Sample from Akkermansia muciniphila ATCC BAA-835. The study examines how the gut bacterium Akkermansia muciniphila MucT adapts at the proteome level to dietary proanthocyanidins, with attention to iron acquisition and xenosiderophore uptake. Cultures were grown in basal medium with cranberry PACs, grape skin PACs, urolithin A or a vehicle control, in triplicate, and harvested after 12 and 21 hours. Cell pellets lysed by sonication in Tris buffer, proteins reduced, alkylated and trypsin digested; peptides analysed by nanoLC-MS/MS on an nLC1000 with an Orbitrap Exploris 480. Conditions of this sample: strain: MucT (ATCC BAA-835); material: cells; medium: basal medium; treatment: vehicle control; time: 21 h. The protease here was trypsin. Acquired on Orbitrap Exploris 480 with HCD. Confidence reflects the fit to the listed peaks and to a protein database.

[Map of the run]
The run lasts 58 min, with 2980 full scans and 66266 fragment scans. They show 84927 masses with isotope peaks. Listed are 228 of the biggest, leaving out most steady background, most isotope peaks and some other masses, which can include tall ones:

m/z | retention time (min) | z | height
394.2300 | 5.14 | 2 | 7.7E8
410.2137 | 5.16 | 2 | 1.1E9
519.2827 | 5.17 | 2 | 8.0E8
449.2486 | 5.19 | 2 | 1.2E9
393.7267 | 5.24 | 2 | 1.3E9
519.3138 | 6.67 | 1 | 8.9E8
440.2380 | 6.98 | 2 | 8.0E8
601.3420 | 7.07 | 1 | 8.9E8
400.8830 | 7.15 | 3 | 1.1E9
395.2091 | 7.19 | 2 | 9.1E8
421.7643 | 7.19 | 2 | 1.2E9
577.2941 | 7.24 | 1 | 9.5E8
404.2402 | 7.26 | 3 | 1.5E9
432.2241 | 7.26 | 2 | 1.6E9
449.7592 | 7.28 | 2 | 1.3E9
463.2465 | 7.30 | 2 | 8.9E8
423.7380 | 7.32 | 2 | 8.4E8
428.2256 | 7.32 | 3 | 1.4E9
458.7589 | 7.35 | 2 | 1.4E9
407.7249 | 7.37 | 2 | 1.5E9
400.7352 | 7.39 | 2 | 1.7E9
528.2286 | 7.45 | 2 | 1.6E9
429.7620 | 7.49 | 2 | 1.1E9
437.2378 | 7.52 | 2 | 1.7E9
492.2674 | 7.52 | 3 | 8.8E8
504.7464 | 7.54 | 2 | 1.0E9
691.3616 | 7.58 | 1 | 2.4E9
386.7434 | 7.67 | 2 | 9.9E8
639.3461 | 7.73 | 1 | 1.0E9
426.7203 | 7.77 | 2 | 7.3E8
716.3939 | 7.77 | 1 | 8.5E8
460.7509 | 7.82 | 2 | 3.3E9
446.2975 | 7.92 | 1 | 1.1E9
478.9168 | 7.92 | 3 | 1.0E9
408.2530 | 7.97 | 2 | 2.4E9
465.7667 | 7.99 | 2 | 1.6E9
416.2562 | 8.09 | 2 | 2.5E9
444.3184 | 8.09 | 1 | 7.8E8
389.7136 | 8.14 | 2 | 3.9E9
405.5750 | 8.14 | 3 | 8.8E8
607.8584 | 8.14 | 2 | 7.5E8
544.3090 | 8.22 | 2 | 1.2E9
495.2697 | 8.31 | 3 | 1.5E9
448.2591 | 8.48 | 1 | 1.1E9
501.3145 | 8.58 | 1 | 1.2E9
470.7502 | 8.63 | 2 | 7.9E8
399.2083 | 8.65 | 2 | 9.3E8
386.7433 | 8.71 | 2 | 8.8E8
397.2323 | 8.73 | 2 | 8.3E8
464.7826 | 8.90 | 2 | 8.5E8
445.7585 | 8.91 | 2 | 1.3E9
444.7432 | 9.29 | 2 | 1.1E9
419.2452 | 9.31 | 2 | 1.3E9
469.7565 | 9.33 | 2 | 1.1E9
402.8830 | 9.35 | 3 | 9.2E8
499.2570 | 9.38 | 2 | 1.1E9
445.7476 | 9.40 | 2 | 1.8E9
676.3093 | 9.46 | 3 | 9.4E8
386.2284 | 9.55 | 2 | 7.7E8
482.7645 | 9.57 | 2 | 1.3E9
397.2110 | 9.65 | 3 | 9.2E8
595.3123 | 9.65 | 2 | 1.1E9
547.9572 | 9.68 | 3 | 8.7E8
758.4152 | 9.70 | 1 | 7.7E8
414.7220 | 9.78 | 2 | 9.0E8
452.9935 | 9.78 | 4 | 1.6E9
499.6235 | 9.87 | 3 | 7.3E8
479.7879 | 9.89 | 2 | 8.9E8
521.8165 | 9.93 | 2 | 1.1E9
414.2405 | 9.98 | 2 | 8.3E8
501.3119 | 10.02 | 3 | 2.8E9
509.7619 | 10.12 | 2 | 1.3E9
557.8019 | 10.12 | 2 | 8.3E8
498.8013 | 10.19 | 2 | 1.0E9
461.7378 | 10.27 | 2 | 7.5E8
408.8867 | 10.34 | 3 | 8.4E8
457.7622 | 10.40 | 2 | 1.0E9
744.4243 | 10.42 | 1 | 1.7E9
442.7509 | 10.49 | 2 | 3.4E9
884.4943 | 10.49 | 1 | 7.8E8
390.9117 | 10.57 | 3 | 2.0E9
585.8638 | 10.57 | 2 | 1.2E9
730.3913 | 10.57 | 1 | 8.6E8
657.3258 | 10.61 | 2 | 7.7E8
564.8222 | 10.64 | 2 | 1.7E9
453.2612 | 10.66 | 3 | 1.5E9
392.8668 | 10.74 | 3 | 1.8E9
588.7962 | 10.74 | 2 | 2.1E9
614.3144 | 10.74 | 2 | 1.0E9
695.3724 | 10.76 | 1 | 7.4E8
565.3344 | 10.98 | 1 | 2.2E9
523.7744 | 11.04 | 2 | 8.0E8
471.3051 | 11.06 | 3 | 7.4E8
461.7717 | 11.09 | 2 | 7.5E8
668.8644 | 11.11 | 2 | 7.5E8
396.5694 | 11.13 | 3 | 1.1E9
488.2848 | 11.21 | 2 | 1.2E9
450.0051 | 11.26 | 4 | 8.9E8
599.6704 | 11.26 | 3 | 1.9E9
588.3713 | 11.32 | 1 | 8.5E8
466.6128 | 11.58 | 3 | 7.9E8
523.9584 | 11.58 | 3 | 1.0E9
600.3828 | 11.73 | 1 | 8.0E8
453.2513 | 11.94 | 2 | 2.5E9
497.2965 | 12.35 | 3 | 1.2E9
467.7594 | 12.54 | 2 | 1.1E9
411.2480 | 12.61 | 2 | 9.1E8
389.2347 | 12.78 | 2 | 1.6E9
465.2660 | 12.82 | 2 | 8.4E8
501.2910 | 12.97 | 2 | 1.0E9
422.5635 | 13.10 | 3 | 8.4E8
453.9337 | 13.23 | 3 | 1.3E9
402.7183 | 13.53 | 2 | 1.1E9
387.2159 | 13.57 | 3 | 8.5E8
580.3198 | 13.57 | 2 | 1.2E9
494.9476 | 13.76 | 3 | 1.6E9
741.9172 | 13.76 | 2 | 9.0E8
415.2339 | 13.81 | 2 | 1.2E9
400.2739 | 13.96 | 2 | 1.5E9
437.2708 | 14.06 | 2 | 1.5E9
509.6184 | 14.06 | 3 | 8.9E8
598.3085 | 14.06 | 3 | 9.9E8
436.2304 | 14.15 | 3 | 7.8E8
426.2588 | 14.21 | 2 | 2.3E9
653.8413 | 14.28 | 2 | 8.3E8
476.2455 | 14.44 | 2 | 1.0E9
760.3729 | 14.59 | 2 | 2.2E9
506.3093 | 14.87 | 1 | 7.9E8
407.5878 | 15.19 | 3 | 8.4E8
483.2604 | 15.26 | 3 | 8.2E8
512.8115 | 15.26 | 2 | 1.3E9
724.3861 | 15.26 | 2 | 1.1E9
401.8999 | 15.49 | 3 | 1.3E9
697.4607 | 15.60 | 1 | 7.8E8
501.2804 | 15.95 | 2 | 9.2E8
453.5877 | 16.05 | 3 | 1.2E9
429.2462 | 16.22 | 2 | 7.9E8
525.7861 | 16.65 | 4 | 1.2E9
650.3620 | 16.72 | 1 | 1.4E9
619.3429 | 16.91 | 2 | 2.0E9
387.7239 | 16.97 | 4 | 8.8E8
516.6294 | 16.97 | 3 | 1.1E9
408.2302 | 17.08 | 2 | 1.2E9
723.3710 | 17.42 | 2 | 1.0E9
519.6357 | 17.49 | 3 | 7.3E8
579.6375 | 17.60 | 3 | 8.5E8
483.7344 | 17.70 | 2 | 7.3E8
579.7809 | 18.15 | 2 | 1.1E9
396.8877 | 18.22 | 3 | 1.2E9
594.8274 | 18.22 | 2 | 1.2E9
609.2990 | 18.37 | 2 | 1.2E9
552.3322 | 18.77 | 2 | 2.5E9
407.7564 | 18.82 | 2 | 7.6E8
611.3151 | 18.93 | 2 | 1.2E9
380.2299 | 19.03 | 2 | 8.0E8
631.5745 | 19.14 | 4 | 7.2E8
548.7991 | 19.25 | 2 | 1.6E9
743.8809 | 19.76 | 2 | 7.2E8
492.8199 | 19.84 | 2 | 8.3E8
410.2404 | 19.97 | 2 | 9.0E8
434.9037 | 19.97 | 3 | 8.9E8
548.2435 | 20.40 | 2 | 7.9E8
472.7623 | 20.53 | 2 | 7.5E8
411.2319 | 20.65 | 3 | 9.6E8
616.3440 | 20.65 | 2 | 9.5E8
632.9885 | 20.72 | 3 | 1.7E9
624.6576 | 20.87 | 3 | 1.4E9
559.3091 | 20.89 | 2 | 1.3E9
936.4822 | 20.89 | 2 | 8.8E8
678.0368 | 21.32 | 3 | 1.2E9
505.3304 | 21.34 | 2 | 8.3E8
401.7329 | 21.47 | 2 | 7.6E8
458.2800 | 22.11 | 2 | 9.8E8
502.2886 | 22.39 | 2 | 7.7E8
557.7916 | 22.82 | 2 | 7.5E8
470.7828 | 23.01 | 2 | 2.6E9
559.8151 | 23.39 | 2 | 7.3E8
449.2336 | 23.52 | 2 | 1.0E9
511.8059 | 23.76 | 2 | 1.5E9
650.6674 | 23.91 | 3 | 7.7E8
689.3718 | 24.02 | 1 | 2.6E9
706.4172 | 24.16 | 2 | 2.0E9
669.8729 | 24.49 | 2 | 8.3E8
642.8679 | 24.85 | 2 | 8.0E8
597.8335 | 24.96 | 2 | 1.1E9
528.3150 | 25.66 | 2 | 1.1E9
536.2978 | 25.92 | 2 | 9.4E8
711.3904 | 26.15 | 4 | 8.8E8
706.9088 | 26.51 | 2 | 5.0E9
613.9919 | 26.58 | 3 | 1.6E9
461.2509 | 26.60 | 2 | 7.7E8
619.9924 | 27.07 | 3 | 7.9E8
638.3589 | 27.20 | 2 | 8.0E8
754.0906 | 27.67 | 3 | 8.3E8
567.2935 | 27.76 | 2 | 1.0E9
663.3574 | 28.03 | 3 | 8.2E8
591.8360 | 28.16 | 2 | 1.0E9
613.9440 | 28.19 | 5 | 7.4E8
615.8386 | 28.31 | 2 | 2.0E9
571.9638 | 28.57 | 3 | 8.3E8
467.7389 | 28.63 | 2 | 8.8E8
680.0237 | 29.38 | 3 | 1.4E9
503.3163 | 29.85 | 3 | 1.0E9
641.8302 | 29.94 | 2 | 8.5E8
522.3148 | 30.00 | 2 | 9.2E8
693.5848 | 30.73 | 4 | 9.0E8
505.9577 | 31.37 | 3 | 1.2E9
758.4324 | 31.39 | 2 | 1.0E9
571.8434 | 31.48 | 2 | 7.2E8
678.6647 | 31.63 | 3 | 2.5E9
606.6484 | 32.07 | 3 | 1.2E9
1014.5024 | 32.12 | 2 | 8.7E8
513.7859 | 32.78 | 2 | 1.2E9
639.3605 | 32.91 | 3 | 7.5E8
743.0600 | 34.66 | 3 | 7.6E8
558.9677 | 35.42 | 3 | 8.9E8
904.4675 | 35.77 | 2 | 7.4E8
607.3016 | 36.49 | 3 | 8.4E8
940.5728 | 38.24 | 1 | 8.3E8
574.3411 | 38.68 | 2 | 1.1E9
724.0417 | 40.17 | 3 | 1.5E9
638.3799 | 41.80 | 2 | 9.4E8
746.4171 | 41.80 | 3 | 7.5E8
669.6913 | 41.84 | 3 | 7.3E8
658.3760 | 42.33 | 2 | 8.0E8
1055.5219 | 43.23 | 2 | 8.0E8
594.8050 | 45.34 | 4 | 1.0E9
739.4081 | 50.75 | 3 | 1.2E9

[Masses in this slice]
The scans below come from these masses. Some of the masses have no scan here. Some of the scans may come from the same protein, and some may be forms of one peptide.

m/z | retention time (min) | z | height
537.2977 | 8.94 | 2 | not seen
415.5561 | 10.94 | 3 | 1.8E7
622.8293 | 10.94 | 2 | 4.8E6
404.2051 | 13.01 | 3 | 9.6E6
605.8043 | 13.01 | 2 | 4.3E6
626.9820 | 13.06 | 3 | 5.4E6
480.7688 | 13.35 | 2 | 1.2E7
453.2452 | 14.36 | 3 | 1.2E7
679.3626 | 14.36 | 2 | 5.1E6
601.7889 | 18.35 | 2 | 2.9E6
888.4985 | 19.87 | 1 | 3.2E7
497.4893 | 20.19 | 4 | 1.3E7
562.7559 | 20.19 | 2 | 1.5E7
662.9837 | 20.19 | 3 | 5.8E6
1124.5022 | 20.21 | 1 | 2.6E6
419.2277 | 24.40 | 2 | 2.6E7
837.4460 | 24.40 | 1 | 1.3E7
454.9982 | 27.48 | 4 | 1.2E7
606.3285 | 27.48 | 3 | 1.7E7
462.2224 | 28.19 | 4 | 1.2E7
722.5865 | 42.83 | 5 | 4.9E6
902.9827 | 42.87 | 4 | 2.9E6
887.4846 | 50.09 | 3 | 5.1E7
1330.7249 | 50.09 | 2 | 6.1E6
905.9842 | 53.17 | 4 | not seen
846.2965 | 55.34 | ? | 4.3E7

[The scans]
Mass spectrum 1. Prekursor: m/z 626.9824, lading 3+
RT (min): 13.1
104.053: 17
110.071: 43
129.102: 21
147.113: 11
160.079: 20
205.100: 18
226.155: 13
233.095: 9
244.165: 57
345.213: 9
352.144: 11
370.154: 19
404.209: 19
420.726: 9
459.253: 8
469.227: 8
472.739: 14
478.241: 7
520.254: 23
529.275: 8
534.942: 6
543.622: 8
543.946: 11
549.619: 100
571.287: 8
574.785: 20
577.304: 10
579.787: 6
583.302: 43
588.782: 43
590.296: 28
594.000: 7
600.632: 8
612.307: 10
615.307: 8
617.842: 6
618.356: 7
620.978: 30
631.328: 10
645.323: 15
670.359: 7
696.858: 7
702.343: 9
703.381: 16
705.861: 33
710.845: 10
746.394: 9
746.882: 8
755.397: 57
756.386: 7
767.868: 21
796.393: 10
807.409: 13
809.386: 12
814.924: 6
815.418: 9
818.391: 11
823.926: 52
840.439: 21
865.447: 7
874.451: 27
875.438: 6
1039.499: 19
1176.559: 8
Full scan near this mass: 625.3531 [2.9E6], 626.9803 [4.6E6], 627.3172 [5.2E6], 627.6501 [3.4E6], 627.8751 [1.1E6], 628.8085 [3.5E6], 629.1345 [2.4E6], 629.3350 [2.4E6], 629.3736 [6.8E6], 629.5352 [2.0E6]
What each peak is: immonium M at 104.053, immonium H at 110.071, y1-H2O at 129.102, y1 at 147.113, a2 at 205.100, y2-H2O at 226.155, b2 at 233.095, y2 at 244.165, y3 at 345.213, b3-H2O at 352.144, b3 at 370.154, y7++ at 420.726, y4 at 459.253, b4 at 469.227, y8++ at 478.241, b9++ at 520.254, y14+++ at 549.619, y15+++ at 583.302, b10++ at 588.782, y5 at 590.296, precursor-H2O+++ at 620.978, b11++ at 645.323, y12-H2O++ at 696.858, y6 at 703.381, y12++ at 705.861, b12++ at 710.845, y13-H2O++ at 746.394, y13-NH3++ at 746.882, y13++ at 755.397, b13++ at 767.868, b14-H2O++ at 809.386, y14-H2O++ at 814.924, y14-NH3++ at 815.418, b14++ at 818.391, y14++ at 823.926, y7 at 840.439, y15-H2O++ at 865.447, y15++ at 874.451, b9 at 1039.499, b10 at 1176.559
Possible peptides:
1. MTHVIRGEDHIMNTPK, confident, 99%

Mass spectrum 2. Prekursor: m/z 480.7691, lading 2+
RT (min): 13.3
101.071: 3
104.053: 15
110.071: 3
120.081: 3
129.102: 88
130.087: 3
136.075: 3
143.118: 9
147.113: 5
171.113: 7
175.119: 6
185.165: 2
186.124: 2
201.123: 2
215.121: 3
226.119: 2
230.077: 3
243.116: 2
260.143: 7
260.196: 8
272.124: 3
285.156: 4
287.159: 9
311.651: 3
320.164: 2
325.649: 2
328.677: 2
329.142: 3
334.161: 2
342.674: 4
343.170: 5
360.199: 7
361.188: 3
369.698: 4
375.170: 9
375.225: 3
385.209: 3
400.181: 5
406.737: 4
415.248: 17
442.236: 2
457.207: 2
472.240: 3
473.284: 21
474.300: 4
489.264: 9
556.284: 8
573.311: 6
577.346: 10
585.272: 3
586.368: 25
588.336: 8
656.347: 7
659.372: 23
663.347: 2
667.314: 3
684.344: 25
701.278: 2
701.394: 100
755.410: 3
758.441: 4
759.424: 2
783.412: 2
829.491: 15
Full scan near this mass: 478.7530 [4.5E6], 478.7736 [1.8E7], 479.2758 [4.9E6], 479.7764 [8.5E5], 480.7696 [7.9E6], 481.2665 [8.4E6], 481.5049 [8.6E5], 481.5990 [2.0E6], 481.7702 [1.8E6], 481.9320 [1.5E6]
What each peak is: immonium M at 104.053, y1 at 175.119, b2-NH3 at 243.116, b2 at 260.143, y3-NH3 at 343.170, y3 at 360.199, b3 at 375.170, y7-NH3++ at 406.737, y7++ at 415.248, y4 at 473.284, y5 at 586.368, y6 at 701.394, y7 at 829.491
Possible peptides:
1. MKDIINAR, confident, 99%
Probably co-isolated: VARDNQVAVNDLK, 3+, precursor 481.27. Ions: y1 at 147.113, b2 at 171.113, y2 at 260.196, y3 at 375.225, y4 at 489.264, b5 at 556.284, y5 at 588.336, y6 at 659.372, b6 at 684.344, y7 at 758.441, b7 at 783.412

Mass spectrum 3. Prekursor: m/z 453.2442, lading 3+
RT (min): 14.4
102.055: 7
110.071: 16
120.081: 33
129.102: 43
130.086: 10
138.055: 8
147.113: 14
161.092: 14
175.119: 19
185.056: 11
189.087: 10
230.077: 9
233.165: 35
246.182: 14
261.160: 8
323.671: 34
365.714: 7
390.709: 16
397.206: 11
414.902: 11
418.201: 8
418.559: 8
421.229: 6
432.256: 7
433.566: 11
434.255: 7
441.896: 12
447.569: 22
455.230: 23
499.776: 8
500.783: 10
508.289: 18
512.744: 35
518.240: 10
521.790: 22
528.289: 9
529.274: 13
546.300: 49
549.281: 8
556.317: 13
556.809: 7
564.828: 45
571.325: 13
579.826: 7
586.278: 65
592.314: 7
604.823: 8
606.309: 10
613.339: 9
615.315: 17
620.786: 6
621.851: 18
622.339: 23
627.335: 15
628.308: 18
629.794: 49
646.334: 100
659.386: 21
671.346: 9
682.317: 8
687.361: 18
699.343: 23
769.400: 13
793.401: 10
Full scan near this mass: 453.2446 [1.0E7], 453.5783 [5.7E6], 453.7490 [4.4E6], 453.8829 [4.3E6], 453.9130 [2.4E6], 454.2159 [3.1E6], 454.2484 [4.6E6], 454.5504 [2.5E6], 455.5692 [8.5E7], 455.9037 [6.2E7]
What each peak is: immonium E at 102.055, y1-H2O at 129.102, y1-NH3 at 130.086, y1 at 147.113, b2 at 230.077, y6++ at 365.714, y10+++ at 414.902, y7-H2O++ at 421.229, y3 at 432.256, precursor-NH3+++ at 447.569, b8-NH3++ at 455.230, y8-NH3++ at 499.776, y8++ at 508.289, y4-H2O at 528.289, y4-NH3 at 529.274, y4 at 546.300, y9-NH3++ at 556.317, y9++ at 564.828, b10++ at 606.309, y10-NH3++ at 613.339, y10++ at 621.851, b5 at 628.308, y5 at 659.386, a6 at 671.346, b6-NH3 at 682.317, b6 at 699.343
Possible peptides:
1. DNLREALNREK, confident, 99%

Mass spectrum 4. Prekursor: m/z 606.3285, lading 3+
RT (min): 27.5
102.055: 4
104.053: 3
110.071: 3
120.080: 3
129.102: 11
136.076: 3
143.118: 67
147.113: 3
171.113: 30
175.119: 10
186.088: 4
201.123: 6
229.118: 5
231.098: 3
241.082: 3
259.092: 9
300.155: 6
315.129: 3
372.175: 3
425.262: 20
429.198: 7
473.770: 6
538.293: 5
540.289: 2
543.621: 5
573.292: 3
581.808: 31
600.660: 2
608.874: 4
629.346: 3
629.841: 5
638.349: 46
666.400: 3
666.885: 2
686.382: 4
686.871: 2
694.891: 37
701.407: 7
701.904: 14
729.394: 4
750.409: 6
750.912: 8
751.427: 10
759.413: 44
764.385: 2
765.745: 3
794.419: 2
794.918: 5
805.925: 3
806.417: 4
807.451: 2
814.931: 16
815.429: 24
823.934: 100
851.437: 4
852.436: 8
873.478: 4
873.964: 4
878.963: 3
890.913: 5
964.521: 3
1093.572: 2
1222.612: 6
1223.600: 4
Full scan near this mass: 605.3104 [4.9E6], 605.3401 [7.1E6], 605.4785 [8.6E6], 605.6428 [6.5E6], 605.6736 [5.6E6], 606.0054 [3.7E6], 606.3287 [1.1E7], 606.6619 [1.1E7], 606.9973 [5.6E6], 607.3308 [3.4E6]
What each peak is: immonium E at 102.055, immonium H at 110.071, a2 at 143.118, b2 at 171.113, y1 at 175.119, IS internal at 201.123, VE internal at 229.118, EE-CO internal at 231.098, EE-H2O internal at 241.082, EE internal at 259.092, b3 at 300.155, EEI internal at 372.175, y3 at 425.262, b4 at 429.198, y7++ at 473.770, y8++ at 538.293, y4 at 540.289, y9-NH3++ at 573.292, y9++ at 581.808, y10-H2O++ at 629.346, y10-NH3++ at 629.841, y10++ at 638.349, y11-NH3++ at 686.382, y11++ at 694.891, y12-H2O++ at 750.409, y12-H2O++ isotope at 750.912, y12++ at 759.413, y13-H2O++ at 814.931, y13-H2O++ isotope at 815.429, y13++ at 823.934
Possible peptides:
1. AVEEIISELHRDHLR, confident, 99%

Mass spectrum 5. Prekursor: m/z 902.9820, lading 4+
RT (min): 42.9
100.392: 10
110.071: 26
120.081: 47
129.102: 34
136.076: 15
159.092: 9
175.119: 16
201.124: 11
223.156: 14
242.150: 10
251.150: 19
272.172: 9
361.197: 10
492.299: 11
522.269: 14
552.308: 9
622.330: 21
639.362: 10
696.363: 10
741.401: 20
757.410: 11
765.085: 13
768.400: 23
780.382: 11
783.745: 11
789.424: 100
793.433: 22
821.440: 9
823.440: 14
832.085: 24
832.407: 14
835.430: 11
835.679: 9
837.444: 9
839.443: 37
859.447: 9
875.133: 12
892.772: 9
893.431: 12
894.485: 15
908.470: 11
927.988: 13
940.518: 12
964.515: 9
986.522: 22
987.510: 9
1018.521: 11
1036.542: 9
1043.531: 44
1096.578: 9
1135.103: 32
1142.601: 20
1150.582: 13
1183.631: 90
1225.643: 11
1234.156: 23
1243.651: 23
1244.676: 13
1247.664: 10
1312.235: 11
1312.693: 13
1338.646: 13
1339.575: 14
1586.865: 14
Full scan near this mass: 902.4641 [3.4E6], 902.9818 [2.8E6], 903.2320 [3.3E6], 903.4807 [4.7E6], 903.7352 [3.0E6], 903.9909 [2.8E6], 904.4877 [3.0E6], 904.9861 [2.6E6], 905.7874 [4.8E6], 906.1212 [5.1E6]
What each peak is: immonium H at 110.071, immonium F at 120.081, y1 at 175.119, VT internal at 201.124, a2 at 223.156, IQ internal at 242.150, b2 at 251.150, b3-H2O at 361.197, b4 at 492.299, b9++ at 522.269, b11++ at 622.330, b5 at 639.362, b6 at 768.400, y21+++ at 789.424, y7 at 793.433, b7-H2O at 821.440, b7 at 839.443, y24+++ at 875.133, y8 at 908.470, y16++ at 927.988, b27+++ at 987.510, y9-H2O at 1018.521, b9 at 1043.531, y20++ at 1135.103, b10 at 1142.601, y21++ at 1183.631, b11-H2O at 1225.643, y22++ at 1234.156, b11 at 1243.651, y14 at 1586.865
Possible peptides:
1. HIQLFEAFGVTPPVFAHMPLILNQDGSKMSKR, confident, 99%

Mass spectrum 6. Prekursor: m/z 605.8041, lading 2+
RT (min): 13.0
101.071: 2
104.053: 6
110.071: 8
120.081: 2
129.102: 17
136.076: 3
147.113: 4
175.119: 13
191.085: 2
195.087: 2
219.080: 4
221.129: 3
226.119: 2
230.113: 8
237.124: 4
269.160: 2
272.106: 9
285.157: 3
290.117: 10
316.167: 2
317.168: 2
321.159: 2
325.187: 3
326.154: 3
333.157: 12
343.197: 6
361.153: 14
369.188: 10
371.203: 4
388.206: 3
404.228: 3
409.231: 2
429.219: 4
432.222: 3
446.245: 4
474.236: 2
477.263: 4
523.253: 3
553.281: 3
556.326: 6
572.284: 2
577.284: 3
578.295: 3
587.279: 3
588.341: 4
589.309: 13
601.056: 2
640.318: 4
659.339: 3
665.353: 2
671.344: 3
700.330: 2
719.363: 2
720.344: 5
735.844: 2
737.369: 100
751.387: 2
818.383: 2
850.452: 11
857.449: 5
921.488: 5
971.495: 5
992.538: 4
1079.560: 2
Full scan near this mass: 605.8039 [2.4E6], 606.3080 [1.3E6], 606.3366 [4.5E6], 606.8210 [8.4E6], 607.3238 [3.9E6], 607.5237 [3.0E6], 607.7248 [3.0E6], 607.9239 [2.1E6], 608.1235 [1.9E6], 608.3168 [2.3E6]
What each peak is: immonium M at 104.053, immonium H at 110.071, y1 at 175.119, a2 at 191.085, b2 at 219.080, SAA internal at 230.113, b3-H2O at 272.106, b3 at 290.117, a4 at 333.157, SAAL internal at 343.197, b4 at 361.153, y7++ at 369.188, y3 at 409.231, a5 at 446.245, b5 at 474.236, y5 at 553.281, y6 at 640.318, y7-H2O at 719.363, y7-NH3 at 720.344, y7 at 737.369, y8 at 850.452, y9 at 921.488, y11 at 1079.560
Possible peptides:
1. MSAALPSGSPHR, confident, 99%

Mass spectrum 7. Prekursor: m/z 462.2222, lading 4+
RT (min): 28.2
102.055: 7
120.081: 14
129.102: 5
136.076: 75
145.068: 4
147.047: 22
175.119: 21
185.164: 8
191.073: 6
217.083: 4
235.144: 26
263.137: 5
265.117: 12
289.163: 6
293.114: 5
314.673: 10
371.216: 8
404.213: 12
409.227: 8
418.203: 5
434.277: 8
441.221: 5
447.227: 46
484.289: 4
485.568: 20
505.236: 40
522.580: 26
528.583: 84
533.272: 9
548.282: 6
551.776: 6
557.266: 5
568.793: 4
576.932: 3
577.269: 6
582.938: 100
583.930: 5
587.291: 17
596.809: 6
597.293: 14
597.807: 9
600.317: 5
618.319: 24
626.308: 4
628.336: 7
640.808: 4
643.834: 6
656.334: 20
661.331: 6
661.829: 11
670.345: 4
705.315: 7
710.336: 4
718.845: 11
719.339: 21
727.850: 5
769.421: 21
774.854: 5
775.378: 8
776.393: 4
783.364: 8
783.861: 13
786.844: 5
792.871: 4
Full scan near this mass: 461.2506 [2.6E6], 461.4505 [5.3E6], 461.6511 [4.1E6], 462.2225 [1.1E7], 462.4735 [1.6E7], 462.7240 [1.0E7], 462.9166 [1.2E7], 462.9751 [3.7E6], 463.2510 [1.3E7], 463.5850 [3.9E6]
What each peak is: immonium E at 102.055, immonium F at 120.081, immonium Y at 136.076, y1 at 175.119, a2 at 235.144, b2 at 263.137, YE-CO internal at 265.117, YE internal at 293.114, y9+++ at 404.213, y10+++ at 447.227, y11+++ at 485.568, y12+++ at 528.583, y7-NH3++ at 533.272, y8-NH3++ at 568.793, y13+++ at 582.938, y9-H2O++ at 596.809, y10-H2O++ at 661.331, y10-NH3++ at 661.829, y11-H2O++ at 718.845, y11-NH3++ at 719.339, y11++ at 727.850, y12-H2O++ at 783.364, y12-NH3++ at 783.861
Possible peptides:
1. VYEDEGAWRFRFDR, tentative, 40%
Probably co-isolated: GDLRDVLLSENR, 3+, precursor 462.92. Ions: y2 at 289.163, y3 at 418.203, y4 at 505.236, b5 at 557.266, y5 at 618.319, b6 at 656.334, b7 at 769.421

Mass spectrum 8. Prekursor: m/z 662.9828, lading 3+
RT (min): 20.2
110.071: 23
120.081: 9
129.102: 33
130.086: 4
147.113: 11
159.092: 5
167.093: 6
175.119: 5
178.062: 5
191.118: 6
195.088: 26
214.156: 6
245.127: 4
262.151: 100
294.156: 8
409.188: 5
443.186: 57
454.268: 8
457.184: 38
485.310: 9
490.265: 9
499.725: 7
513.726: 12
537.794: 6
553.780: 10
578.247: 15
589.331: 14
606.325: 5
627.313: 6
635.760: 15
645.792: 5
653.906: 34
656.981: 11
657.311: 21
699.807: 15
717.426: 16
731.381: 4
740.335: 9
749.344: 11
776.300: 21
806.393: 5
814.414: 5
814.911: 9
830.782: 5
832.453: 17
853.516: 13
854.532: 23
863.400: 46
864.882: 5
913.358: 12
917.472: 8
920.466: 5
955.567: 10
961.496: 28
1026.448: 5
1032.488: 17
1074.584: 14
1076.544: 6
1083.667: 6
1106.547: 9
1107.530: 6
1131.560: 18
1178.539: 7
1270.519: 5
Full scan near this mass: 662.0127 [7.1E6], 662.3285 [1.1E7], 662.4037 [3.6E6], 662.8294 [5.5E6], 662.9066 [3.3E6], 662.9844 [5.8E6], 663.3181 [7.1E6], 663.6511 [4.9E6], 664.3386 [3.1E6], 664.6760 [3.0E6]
What each peak is: no assignments
Possible peptides: unassigned

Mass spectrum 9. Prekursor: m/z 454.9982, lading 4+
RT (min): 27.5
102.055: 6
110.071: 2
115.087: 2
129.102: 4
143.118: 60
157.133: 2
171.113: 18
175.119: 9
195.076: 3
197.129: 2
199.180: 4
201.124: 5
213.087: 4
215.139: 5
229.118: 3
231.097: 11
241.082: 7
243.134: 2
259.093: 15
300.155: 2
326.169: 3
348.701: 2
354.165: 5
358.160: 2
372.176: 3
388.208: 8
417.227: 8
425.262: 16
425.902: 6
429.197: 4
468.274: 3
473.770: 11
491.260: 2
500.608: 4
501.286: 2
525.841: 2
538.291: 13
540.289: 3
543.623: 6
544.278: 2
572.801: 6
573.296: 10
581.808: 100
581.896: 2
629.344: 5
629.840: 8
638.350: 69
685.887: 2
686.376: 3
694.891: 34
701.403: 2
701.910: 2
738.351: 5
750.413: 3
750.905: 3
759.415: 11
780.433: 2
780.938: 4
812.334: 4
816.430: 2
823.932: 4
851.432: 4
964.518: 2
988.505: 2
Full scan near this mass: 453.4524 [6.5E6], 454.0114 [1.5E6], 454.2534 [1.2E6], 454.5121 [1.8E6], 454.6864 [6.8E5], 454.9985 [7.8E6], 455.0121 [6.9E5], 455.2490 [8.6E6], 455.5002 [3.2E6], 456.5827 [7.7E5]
Same neutral mass as scan 4, at another charge and at about the same time. Shared peaks include that scan's y4, y7++, y8++, y9++, y10++, y11++, y12++ and y13++.
What each peak is: immonium E at 102.055, immonium H at 110.071, a2 at 143.118, b2 at 171.113, y1 at 175.119, IS internal at 201.124, EI-CO internal at 215.139, VE internal at 229.118, EE-CO internal at 231.097, EE-H2O internal at 241.082, EI internal at 243.134, EE internal at 259.093, b3 at 300.155, y5++ at 348.701, EEI-H2O internal at 354.165, VEE internal at 358.160, EEI internal at 372.176, y9+++ at 388.208, y6++ at 417.227, y3 at 425.262, y10+++ at 425.902, b4 at 429.197, y7++ at 473.770, y8++ at 538.291, y4 at 540.289, y9-H2O++ at 572.801, y9-NH3++ at 573.296, y9++ at 581.808, y10-H2O++ at 629.344, y10-NH3++ at 629.840, y10++ at 638.350, y11-H2O++ at 685.887, y11-NH3++ at 686.376, y11++ at 694.891, y12-H2O++ at 750.413, y12-NH3++ at 750.905, y12++ at 759.415, y6-NH3 at 816.430, y13++ at 823.932
Possible peptides:
1. AVEEIISELHRDHLR, confident, 99%

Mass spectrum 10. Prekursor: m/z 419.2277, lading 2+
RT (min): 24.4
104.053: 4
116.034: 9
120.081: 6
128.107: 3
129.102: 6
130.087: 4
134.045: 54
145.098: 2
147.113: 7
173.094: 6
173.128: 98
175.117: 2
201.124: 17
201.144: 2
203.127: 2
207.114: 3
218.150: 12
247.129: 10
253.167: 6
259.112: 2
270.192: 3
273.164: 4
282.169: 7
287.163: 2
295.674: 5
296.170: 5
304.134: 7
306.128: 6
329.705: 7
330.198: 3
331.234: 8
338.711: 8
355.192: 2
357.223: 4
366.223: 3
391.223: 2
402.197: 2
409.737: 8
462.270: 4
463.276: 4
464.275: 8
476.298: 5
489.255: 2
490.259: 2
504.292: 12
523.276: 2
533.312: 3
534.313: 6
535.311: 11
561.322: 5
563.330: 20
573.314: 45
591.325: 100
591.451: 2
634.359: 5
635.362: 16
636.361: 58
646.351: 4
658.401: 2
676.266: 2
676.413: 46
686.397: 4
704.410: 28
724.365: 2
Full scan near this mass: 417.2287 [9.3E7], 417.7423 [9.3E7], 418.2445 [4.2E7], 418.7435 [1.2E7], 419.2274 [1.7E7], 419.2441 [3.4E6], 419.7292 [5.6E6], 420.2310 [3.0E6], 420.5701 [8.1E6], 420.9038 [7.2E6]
What each peak is: y1-H2O at 116.034, immonium F at 120.081, y1 at 134.045, y2 at 247.129, b2-NH3 at 253.167, b2 at 270.192, b5-H2O++ at 287.163, b5++ at 296.170, b3 at 357.223, a4 at 476.298, b4 at 504.292, a5 at 563.330, b5-H2O at 573.314, b5 at 591.325, a6 at 676.413, b6-H2O at 686.397, b6 at 704.410, y6 at 724.365
Possible peptides:
1. IRSFSLD, confident, 98%

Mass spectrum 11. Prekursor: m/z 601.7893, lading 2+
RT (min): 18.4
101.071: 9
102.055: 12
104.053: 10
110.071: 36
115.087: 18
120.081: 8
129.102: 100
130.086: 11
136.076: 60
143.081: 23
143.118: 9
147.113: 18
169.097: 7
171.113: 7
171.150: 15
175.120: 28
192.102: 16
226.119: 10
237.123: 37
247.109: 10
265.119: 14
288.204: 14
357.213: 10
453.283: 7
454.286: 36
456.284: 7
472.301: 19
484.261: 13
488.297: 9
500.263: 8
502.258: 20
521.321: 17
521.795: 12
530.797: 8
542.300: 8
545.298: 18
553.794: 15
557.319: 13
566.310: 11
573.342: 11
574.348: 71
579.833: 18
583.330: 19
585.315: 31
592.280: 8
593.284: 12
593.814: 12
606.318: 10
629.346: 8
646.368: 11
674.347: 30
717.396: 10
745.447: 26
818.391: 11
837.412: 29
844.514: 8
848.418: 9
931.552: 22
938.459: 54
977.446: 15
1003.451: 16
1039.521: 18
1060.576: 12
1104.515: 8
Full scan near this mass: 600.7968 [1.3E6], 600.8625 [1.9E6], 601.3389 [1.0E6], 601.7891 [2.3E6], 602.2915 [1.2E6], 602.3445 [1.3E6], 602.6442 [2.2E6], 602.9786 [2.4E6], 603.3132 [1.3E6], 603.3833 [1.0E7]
What each peak is: immonium Q at 101.071, immonium E at 102.055, immonium Y at 136.076, y1 at 175.120, a2 at 237.123, b2-H2O at 247.109, b2 at 265.119, y5 at 674.347, y6 at 837.412, y7 at 938.459
Possible peptides:
1. YTTYEQIER, confident, 99%

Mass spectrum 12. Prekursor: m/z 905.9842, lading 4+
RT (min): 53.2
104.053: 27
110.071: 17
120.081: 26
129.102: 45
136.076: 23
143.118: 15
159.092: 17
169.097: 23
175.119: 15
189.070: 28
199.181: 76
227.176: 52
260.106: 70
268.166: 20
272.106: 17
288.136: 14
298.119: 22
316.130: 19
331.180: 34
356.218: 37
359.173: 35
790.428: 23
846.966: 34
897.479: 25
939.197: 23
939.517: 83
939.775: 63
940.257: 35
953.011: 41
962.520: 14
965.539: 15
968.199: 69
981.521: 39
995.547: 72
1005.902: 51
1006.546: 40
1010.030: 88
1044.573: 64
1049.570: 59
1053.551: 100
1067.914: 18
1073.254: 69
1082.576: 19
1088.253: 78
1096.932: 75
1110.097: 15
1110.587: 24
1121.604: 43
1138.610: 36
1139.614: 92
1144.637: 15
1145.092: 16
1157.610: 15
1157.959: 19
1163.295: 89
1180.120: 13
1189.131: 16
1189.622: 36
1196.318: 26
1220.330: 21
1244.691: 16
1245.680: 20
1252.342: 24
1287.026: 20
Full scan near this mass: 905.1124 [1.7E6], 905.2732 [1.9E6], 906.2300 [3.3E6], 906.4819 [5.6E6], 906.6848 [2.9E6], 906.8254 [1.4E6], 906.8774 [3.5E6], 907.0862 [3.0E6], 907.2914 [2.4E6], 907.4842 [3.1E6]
What each peak is: immonium M at 104.053, immonium F at 120.081, y1 at 175.119, b2 at 189.070, b3 at 260.106, a4 at 331.180, b4 at 359.173, y14++ at 790.428, y15++ at 846.966, y27+++ at 939.517, y17++ at 953.011, y18++ at 981.521, y29+++ at 995.547, y19++ at 1010.030, y30+++ at 1044.573, y20++ at 1053.551, y31+++ at 1088.253, y21++ at 1110.097, y22++ at 1138.610, y23-H2O++ at 1180.120, y23++ at 1189.131, y23++ isotope at 1189.622, y24++ at 1245.680
Possible peptides:
1. MGAVMFPARVALTGLSGGPDLSSVFSLLGREETVR, confident, 99%

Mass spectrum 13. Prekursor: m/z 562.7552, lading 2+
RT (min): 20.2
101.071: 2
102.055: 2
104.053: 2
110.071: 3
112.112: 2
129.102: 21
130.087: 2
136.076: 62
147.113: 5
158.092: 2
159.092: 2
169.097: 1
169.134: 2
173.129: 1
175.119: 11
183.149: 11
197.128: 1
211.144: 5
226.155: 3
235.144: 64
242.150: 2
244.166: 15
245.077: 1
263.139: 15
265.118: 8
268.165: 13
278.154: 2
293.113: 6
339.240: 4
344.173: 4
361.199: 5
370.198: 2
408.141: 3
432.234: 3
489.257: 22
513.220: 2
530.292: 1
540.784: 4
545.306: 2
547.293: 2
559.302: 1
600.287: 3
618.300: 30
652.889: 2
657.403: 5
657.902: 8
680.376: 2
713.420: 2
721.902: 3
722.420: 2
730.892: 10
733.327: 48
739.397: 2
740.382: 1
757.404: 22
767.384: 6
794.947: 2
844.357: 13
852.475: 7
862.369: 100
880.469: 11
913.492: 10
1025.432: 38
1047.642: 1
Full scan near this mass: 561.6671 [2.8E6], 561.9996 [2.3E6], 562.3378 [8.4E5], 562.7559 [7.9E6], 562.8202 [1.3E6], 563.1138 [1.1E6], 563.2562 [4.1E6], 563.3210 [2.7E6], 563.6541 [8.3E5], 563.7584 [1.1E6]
What each peak is: immonium E at 102.055, immonium Y at 136.076, y1-NH3 at 158.092, immonium W at 159.092, y1 at 175.119, a2 at 235.144, ED internal at 245.077, b2 at 263.139, YE-CO internal at 265.118, YE internal at 293.113, y2-NH3 at 344.173, y2 at 361.199, YED internal at 408.141, y3 at 432.234, y4 at 489.257, y8++ at 513.220, y5-H2O at 600.287, y5 at 618.300, y6 at 733.327, y7-H2O at 844.357, y7 at 862.369, y8 at 1025.432
Possible peptides:
1. VYEDEGAWR, confident, 99%

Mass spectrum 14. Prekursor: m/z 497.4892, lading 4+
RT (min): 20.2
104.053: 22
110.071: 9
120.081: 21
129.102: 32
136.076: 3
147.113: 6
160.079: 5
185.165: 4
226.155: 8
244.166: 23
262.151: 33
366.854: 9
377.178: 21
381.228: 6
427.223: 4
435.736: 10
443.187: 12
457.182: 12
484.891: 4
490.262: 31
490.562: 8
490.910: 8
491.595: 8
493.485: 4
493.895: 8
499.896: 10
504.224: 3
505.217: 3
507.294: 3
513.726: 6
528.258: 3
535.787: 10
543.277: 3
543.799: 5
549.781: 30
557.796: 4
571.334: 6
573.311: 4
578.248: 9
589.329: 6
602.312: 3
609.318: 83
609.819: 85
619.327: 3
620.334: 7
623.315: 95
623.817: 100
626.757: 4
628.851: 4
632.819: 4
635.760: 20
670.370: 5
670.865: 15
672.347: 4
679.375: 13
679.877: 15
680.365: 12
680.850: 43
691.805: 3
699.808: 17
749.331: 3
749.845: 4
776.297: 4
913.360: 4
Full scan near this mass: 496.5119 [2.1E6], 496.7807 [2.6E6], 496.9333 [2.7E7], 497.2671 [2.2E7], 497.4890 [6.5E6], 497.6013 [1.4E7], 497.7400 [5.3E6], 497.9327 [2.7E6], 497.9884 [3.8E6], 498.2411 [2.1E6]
What each peak is: no assignments
Possible peptides: no confident match

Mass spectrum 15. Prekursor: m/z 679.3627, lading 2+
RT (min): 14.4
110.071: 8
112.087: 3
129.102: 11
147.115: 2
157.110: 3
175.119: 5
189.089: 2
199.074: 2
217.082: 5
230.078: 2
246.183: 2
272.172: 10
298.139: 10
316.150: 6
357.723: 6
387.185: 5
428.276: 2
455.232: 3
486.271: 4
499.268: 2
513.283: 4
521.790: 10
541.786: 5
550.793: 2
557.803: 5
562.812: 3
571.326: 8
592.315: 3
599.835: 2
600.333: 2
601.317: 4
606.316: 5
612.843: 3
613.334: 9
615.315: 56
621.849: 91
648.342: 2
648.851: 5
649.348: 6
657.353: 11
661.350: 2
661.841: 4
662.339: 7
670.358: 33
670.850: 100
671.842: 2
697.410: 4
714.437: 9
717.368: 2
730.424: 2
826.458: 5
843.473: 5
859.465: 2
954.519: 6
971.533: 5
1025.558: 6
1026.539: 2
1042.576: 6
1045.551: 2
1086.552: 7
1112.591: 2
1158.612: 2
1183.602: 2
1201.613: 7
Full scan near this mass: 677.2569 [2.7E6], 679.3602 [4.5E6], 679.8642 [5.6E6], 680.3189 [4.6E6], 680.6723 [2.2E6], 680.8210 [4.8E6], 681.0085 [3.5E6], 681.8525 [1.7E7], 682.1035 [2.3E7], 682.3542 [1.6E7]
Same neutral mass as scan 3, in a different charge state and at about the same time. The peaks in common include scan 3's b2, b10++, y1 and y10++.
What each peak is: immonium R-NH3 at 112.087, y1-H2O at 129.102, y1 at 147.115, b2 at 230.078, b8-NH3++ at 455.232, b4 at 499.268, NLRE internal at 513.283, b9++ at 541.786, b10++ at 606.316, y10-H2O++ at 612.843, y10-NH3++ at 613.334, y10++ at 621.849, precursor-H2O++ at 670.358, precursor-NH3++ at 670.850, y6 at 730.424, y7 at 859.465
Possible peptides:
1. DNLREALNREK, fairly confident, 95%

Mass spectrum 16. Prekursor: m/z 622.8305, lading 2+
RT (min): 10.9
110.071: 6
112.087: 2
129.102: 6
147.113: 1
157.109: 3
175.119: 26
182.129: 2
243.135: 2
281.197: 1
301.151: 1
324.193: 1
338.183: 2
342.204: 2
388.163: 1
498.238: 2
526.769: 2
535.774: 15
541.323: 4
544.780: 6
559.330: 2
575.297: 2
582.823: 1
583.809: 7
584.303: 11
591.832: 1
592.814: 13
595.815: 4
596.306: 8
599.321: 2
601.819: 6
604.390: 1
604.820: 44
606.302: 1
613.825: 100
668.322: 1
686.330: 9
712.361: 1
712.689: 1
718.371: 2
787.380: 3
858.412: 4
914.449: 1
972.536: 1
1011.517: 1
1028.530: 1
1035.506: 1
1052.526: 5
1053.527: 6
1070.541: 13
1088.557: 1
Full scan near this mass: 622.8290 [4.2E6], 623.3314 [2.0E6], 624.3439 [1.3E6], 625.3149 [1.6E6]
What each peak is: immonium R-NH3 at 112.087, y1-H2O at 157.109, y1 at 175.119, b9-H2O++ at 526.769, b9++ at 535.774, y4-H2O at 541.323, y9++ at 544.780, y4 at 559.330, precursor-H2O++ at 613.825, b6-H2O at 668.322, b6 at 686.330, b9-H2O at 1052.526, b9-H2O isotope at 1053.527, b9 at 1070.541, y9 at 1088.557
Possible peptides:
1. RPVSMDRLDR, fairly confident, 85%

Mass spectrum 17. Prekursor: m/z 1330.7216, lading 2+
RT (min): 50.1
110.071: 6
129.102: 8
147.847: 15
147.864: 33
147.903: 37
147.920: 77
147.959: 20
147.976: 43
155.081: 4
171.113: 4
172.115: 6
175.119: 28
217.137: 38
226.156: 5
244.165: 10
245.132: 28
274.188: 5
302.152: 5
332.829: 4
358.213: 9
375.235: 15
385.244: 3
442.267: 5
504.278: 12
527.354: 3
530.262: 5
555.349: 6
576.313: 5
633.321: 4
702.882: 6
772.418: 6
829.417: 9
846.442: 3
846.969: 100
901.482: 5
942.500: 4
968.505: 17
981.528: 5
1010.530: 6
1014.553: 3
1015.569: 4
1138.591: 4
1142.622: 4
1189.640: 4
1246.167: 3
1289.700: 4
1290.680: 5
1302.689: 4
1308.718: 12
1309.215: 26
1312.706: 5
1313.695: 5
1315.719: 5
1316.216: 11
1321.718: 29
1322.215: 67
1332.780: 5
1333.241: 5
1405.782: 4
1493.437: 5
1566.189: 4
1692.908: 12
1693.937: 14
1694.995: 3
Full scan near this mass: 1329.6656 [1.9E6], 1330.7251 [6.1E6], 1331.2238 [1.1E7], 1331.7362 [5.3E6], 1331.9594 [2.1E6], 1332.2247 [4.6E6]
Relative to scan 12, this peptide measures about 960.48 Da lighter. Recurring here: scan 12's y1, y15++ and y22++.
What each peak is: GP internal at 155.081, b2 at 171.113, y1 at 175.119, y2 at 274.188, y3-NH3 at 358.213, y3 at 375.235, b4 at 385.244, b5 at 442.267, y4 at 504.278, a6 at 527.354, b6 at 555.349, y5 at 633.321, y7-NH3 at 829.417, y7 at 846.442, y15++ at 846.969, y8-NH3 at 942.500, b11 at 968.505, b21++ at 1014.553, y22++ at 1138.591, y10-NH3 at 1142.622, precursor-H2O++ at 1321.718, precursor-NH3++ at 1322.215, y12 at 1405.782
Possible peptides:
1. VALTGLSGGPDLSSVFSLLGREETVR, confident, 99%

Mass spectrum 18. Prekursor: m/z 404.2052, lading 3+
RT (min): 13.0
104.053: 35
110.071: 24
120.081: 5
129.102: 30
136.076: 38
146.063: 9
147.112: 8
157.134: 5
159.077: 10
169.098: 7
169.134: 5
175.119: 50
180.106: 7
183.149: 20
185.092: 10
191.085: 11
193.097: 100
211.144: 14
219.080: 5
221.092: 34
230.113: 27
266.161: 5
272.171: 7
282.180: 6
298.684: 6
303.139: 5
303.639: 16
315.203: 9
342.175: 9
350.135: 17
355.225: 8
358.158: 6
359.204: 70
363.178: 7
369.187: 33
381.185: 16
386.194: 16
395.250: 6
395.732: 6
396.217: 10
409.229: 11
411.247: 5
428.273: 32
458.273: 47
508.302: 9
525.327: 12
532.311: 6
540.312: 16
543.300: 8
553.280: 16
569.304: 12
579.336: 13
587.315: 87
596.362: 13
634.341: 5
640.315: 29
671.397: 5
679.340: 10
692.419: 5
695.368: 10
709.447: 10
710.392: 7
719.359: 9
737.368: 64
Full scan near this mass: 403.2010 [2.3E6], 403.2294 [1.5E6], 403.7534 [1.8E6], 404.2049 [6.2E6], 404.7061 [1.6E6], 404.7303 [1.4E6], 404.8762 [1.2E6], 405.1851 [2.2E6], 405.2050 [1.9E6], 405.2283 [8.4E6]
Same neutral mass as scan 6, at another charge and at about the same time. The peaks in common include scan 6's b2, y1, y3, y5, y6, y7 and y7++.
What each peak is: immonium M at 104.053, immonium H at 110.071, y1 at 175.119, a2 at 191.085, b2 at 219.080, SAA internal at 230.113, ALP internal at 282.180, y7++ at 369.187, y3 at 409.229, y5 at 553.280, y6 at 640.315, y7-H2O at 719.359, y7 at 737.368
Possible peptides:
1. MSAALPSGSPHR, confident, 99%

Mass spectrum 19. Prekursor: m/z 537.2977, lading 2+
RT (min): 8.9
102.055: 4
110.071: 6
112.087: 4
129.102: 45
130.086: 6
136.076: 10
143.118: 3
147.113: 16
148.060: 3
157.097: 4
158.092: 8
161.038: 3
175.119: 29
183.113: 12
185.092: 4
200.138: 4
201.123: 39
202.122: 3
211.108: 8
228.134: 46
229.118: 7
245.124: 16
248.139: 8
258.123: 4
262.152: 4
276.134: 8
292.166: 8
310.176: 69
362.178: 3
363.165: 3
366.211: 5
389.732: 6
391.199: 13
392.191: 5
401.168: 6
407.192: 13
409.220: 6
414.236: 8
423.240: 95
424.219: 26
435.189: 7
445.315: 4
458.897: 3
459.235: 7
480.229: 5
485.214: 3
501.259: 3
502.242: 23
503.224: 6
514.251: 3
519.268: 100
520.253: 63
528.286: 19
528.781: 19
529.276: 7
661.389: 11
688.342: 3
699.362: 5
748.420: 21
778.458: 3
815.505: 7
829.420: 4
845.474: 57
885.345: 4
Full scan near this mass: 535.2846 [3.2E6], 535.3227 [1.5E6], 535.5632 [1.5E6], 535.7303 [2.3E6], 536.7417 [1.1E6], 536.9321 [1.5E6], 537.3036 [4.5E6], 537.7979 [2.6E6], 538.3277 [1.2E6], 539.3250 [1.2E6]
What each peak is: a1 at 102.055, y1-H2O at 129.102, y1-NH3 at 130.086, y1 at 147.113, a2 at 201.123, b2-H2O at 211.108, b2 at 229.118, PSSE internal at 401.168, y8-H2O++ at 414.236, y8++ at 423.240, y4 at 445.315, PSSEI internal at 514.251, precursor-H2O++ at 528.286, precursor-NH3++ at 528.781, y6 at 661.389, y7 at 748.420, y8 at 845.474
Possible peptides:
1. EVPSSEIGKK, confident, 99%

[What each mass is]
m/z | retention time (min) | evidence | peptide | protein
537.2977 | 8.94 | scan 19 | EVPSSEIGKK | nrdR
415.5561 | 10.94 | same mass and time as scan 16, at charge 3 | RPVSMDRLDR | nrdR
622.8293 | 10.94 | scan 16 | RPVSMDRLDR | nrdR
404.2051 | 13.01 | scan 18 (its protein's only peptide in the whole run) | MSAALPSGSPHR | Glycosyl transferase group 1 (B2UPL9) (rests on one peptide)
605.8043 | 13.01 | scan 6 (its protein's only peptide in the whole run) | MSAALPSGSPHR | Glycosyl transferase group 1 (B2UPL9) (rests on one peptide)
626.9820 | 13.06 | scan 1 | MTHVIRGEDHIMNTPK | gltX
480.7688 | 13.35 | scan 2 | MKDIINAR | DNA-3-methyladenine glycosylase I (B2UP31)
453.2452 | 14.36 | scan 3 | DNLREALNREK | nrdR
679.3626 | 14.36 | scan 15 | DNLREALNREK | nrdR
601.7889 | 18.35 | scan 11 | YTTYEQIER | nrdR
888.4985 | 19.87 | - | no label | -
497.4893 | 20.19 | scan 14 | no label | -
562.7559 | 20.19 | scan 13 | VYEDEGAWR | gltX
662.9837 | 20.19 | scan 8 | no label | -
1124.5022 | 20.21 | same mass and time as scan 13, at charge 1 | VYEDEGAWR | gltX
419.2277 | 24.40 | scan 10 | IRSFSLD | gltX
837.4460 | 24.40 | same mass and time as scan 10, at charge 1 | IRSFSLD | gltX
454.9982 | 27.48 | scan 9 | AVEEIISELHRDHLR | nrdR
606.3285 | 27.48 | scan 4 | AVEEIISELHRDHLR | nrdR
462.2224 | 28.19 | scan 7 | VYEDEGAWRFRFDR (only a guess) | gltX, if the peptide is right
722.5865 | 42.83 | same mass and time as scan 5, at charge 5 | HIQLFEAFGVTPPVFAHMPLILNQDGSKMSKR | gltX
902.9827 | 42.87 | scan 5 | HIQLFEAFGVTPPVFAHMPLILNQDGSKMSKR | gltX
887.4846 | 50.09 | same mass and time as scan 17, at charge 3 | VALTGLSGGPDLSSVFSLLGREETVR | gltX
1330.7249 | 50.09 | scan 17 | VALTGLSGGPDLSSVFSLLGREETVR | gltX
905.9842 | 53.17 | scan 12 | MGAVMFPARVALTGLSGGPDLSSVFSLLGREETVR | gltX
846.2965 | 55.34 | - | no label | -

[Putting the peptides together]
- Scans 1, 5, 10, 12, 13 and 17: 6 peptides of Glutamate--tRNA ligase (gltX, B2UN91). These scans cover residues 104-112, 168-215, 391-425 and 427-433 of its 433 residues. Scan 7 may belong here too.
- Scans 3, 4, 9, 11, 15, 16 and 19: 5 peptides of Transcriptional repressor NrdR (nrdR, B2UQD6). These scans cover residues 38-46, 55-65 and 77-111 of its 163 residues.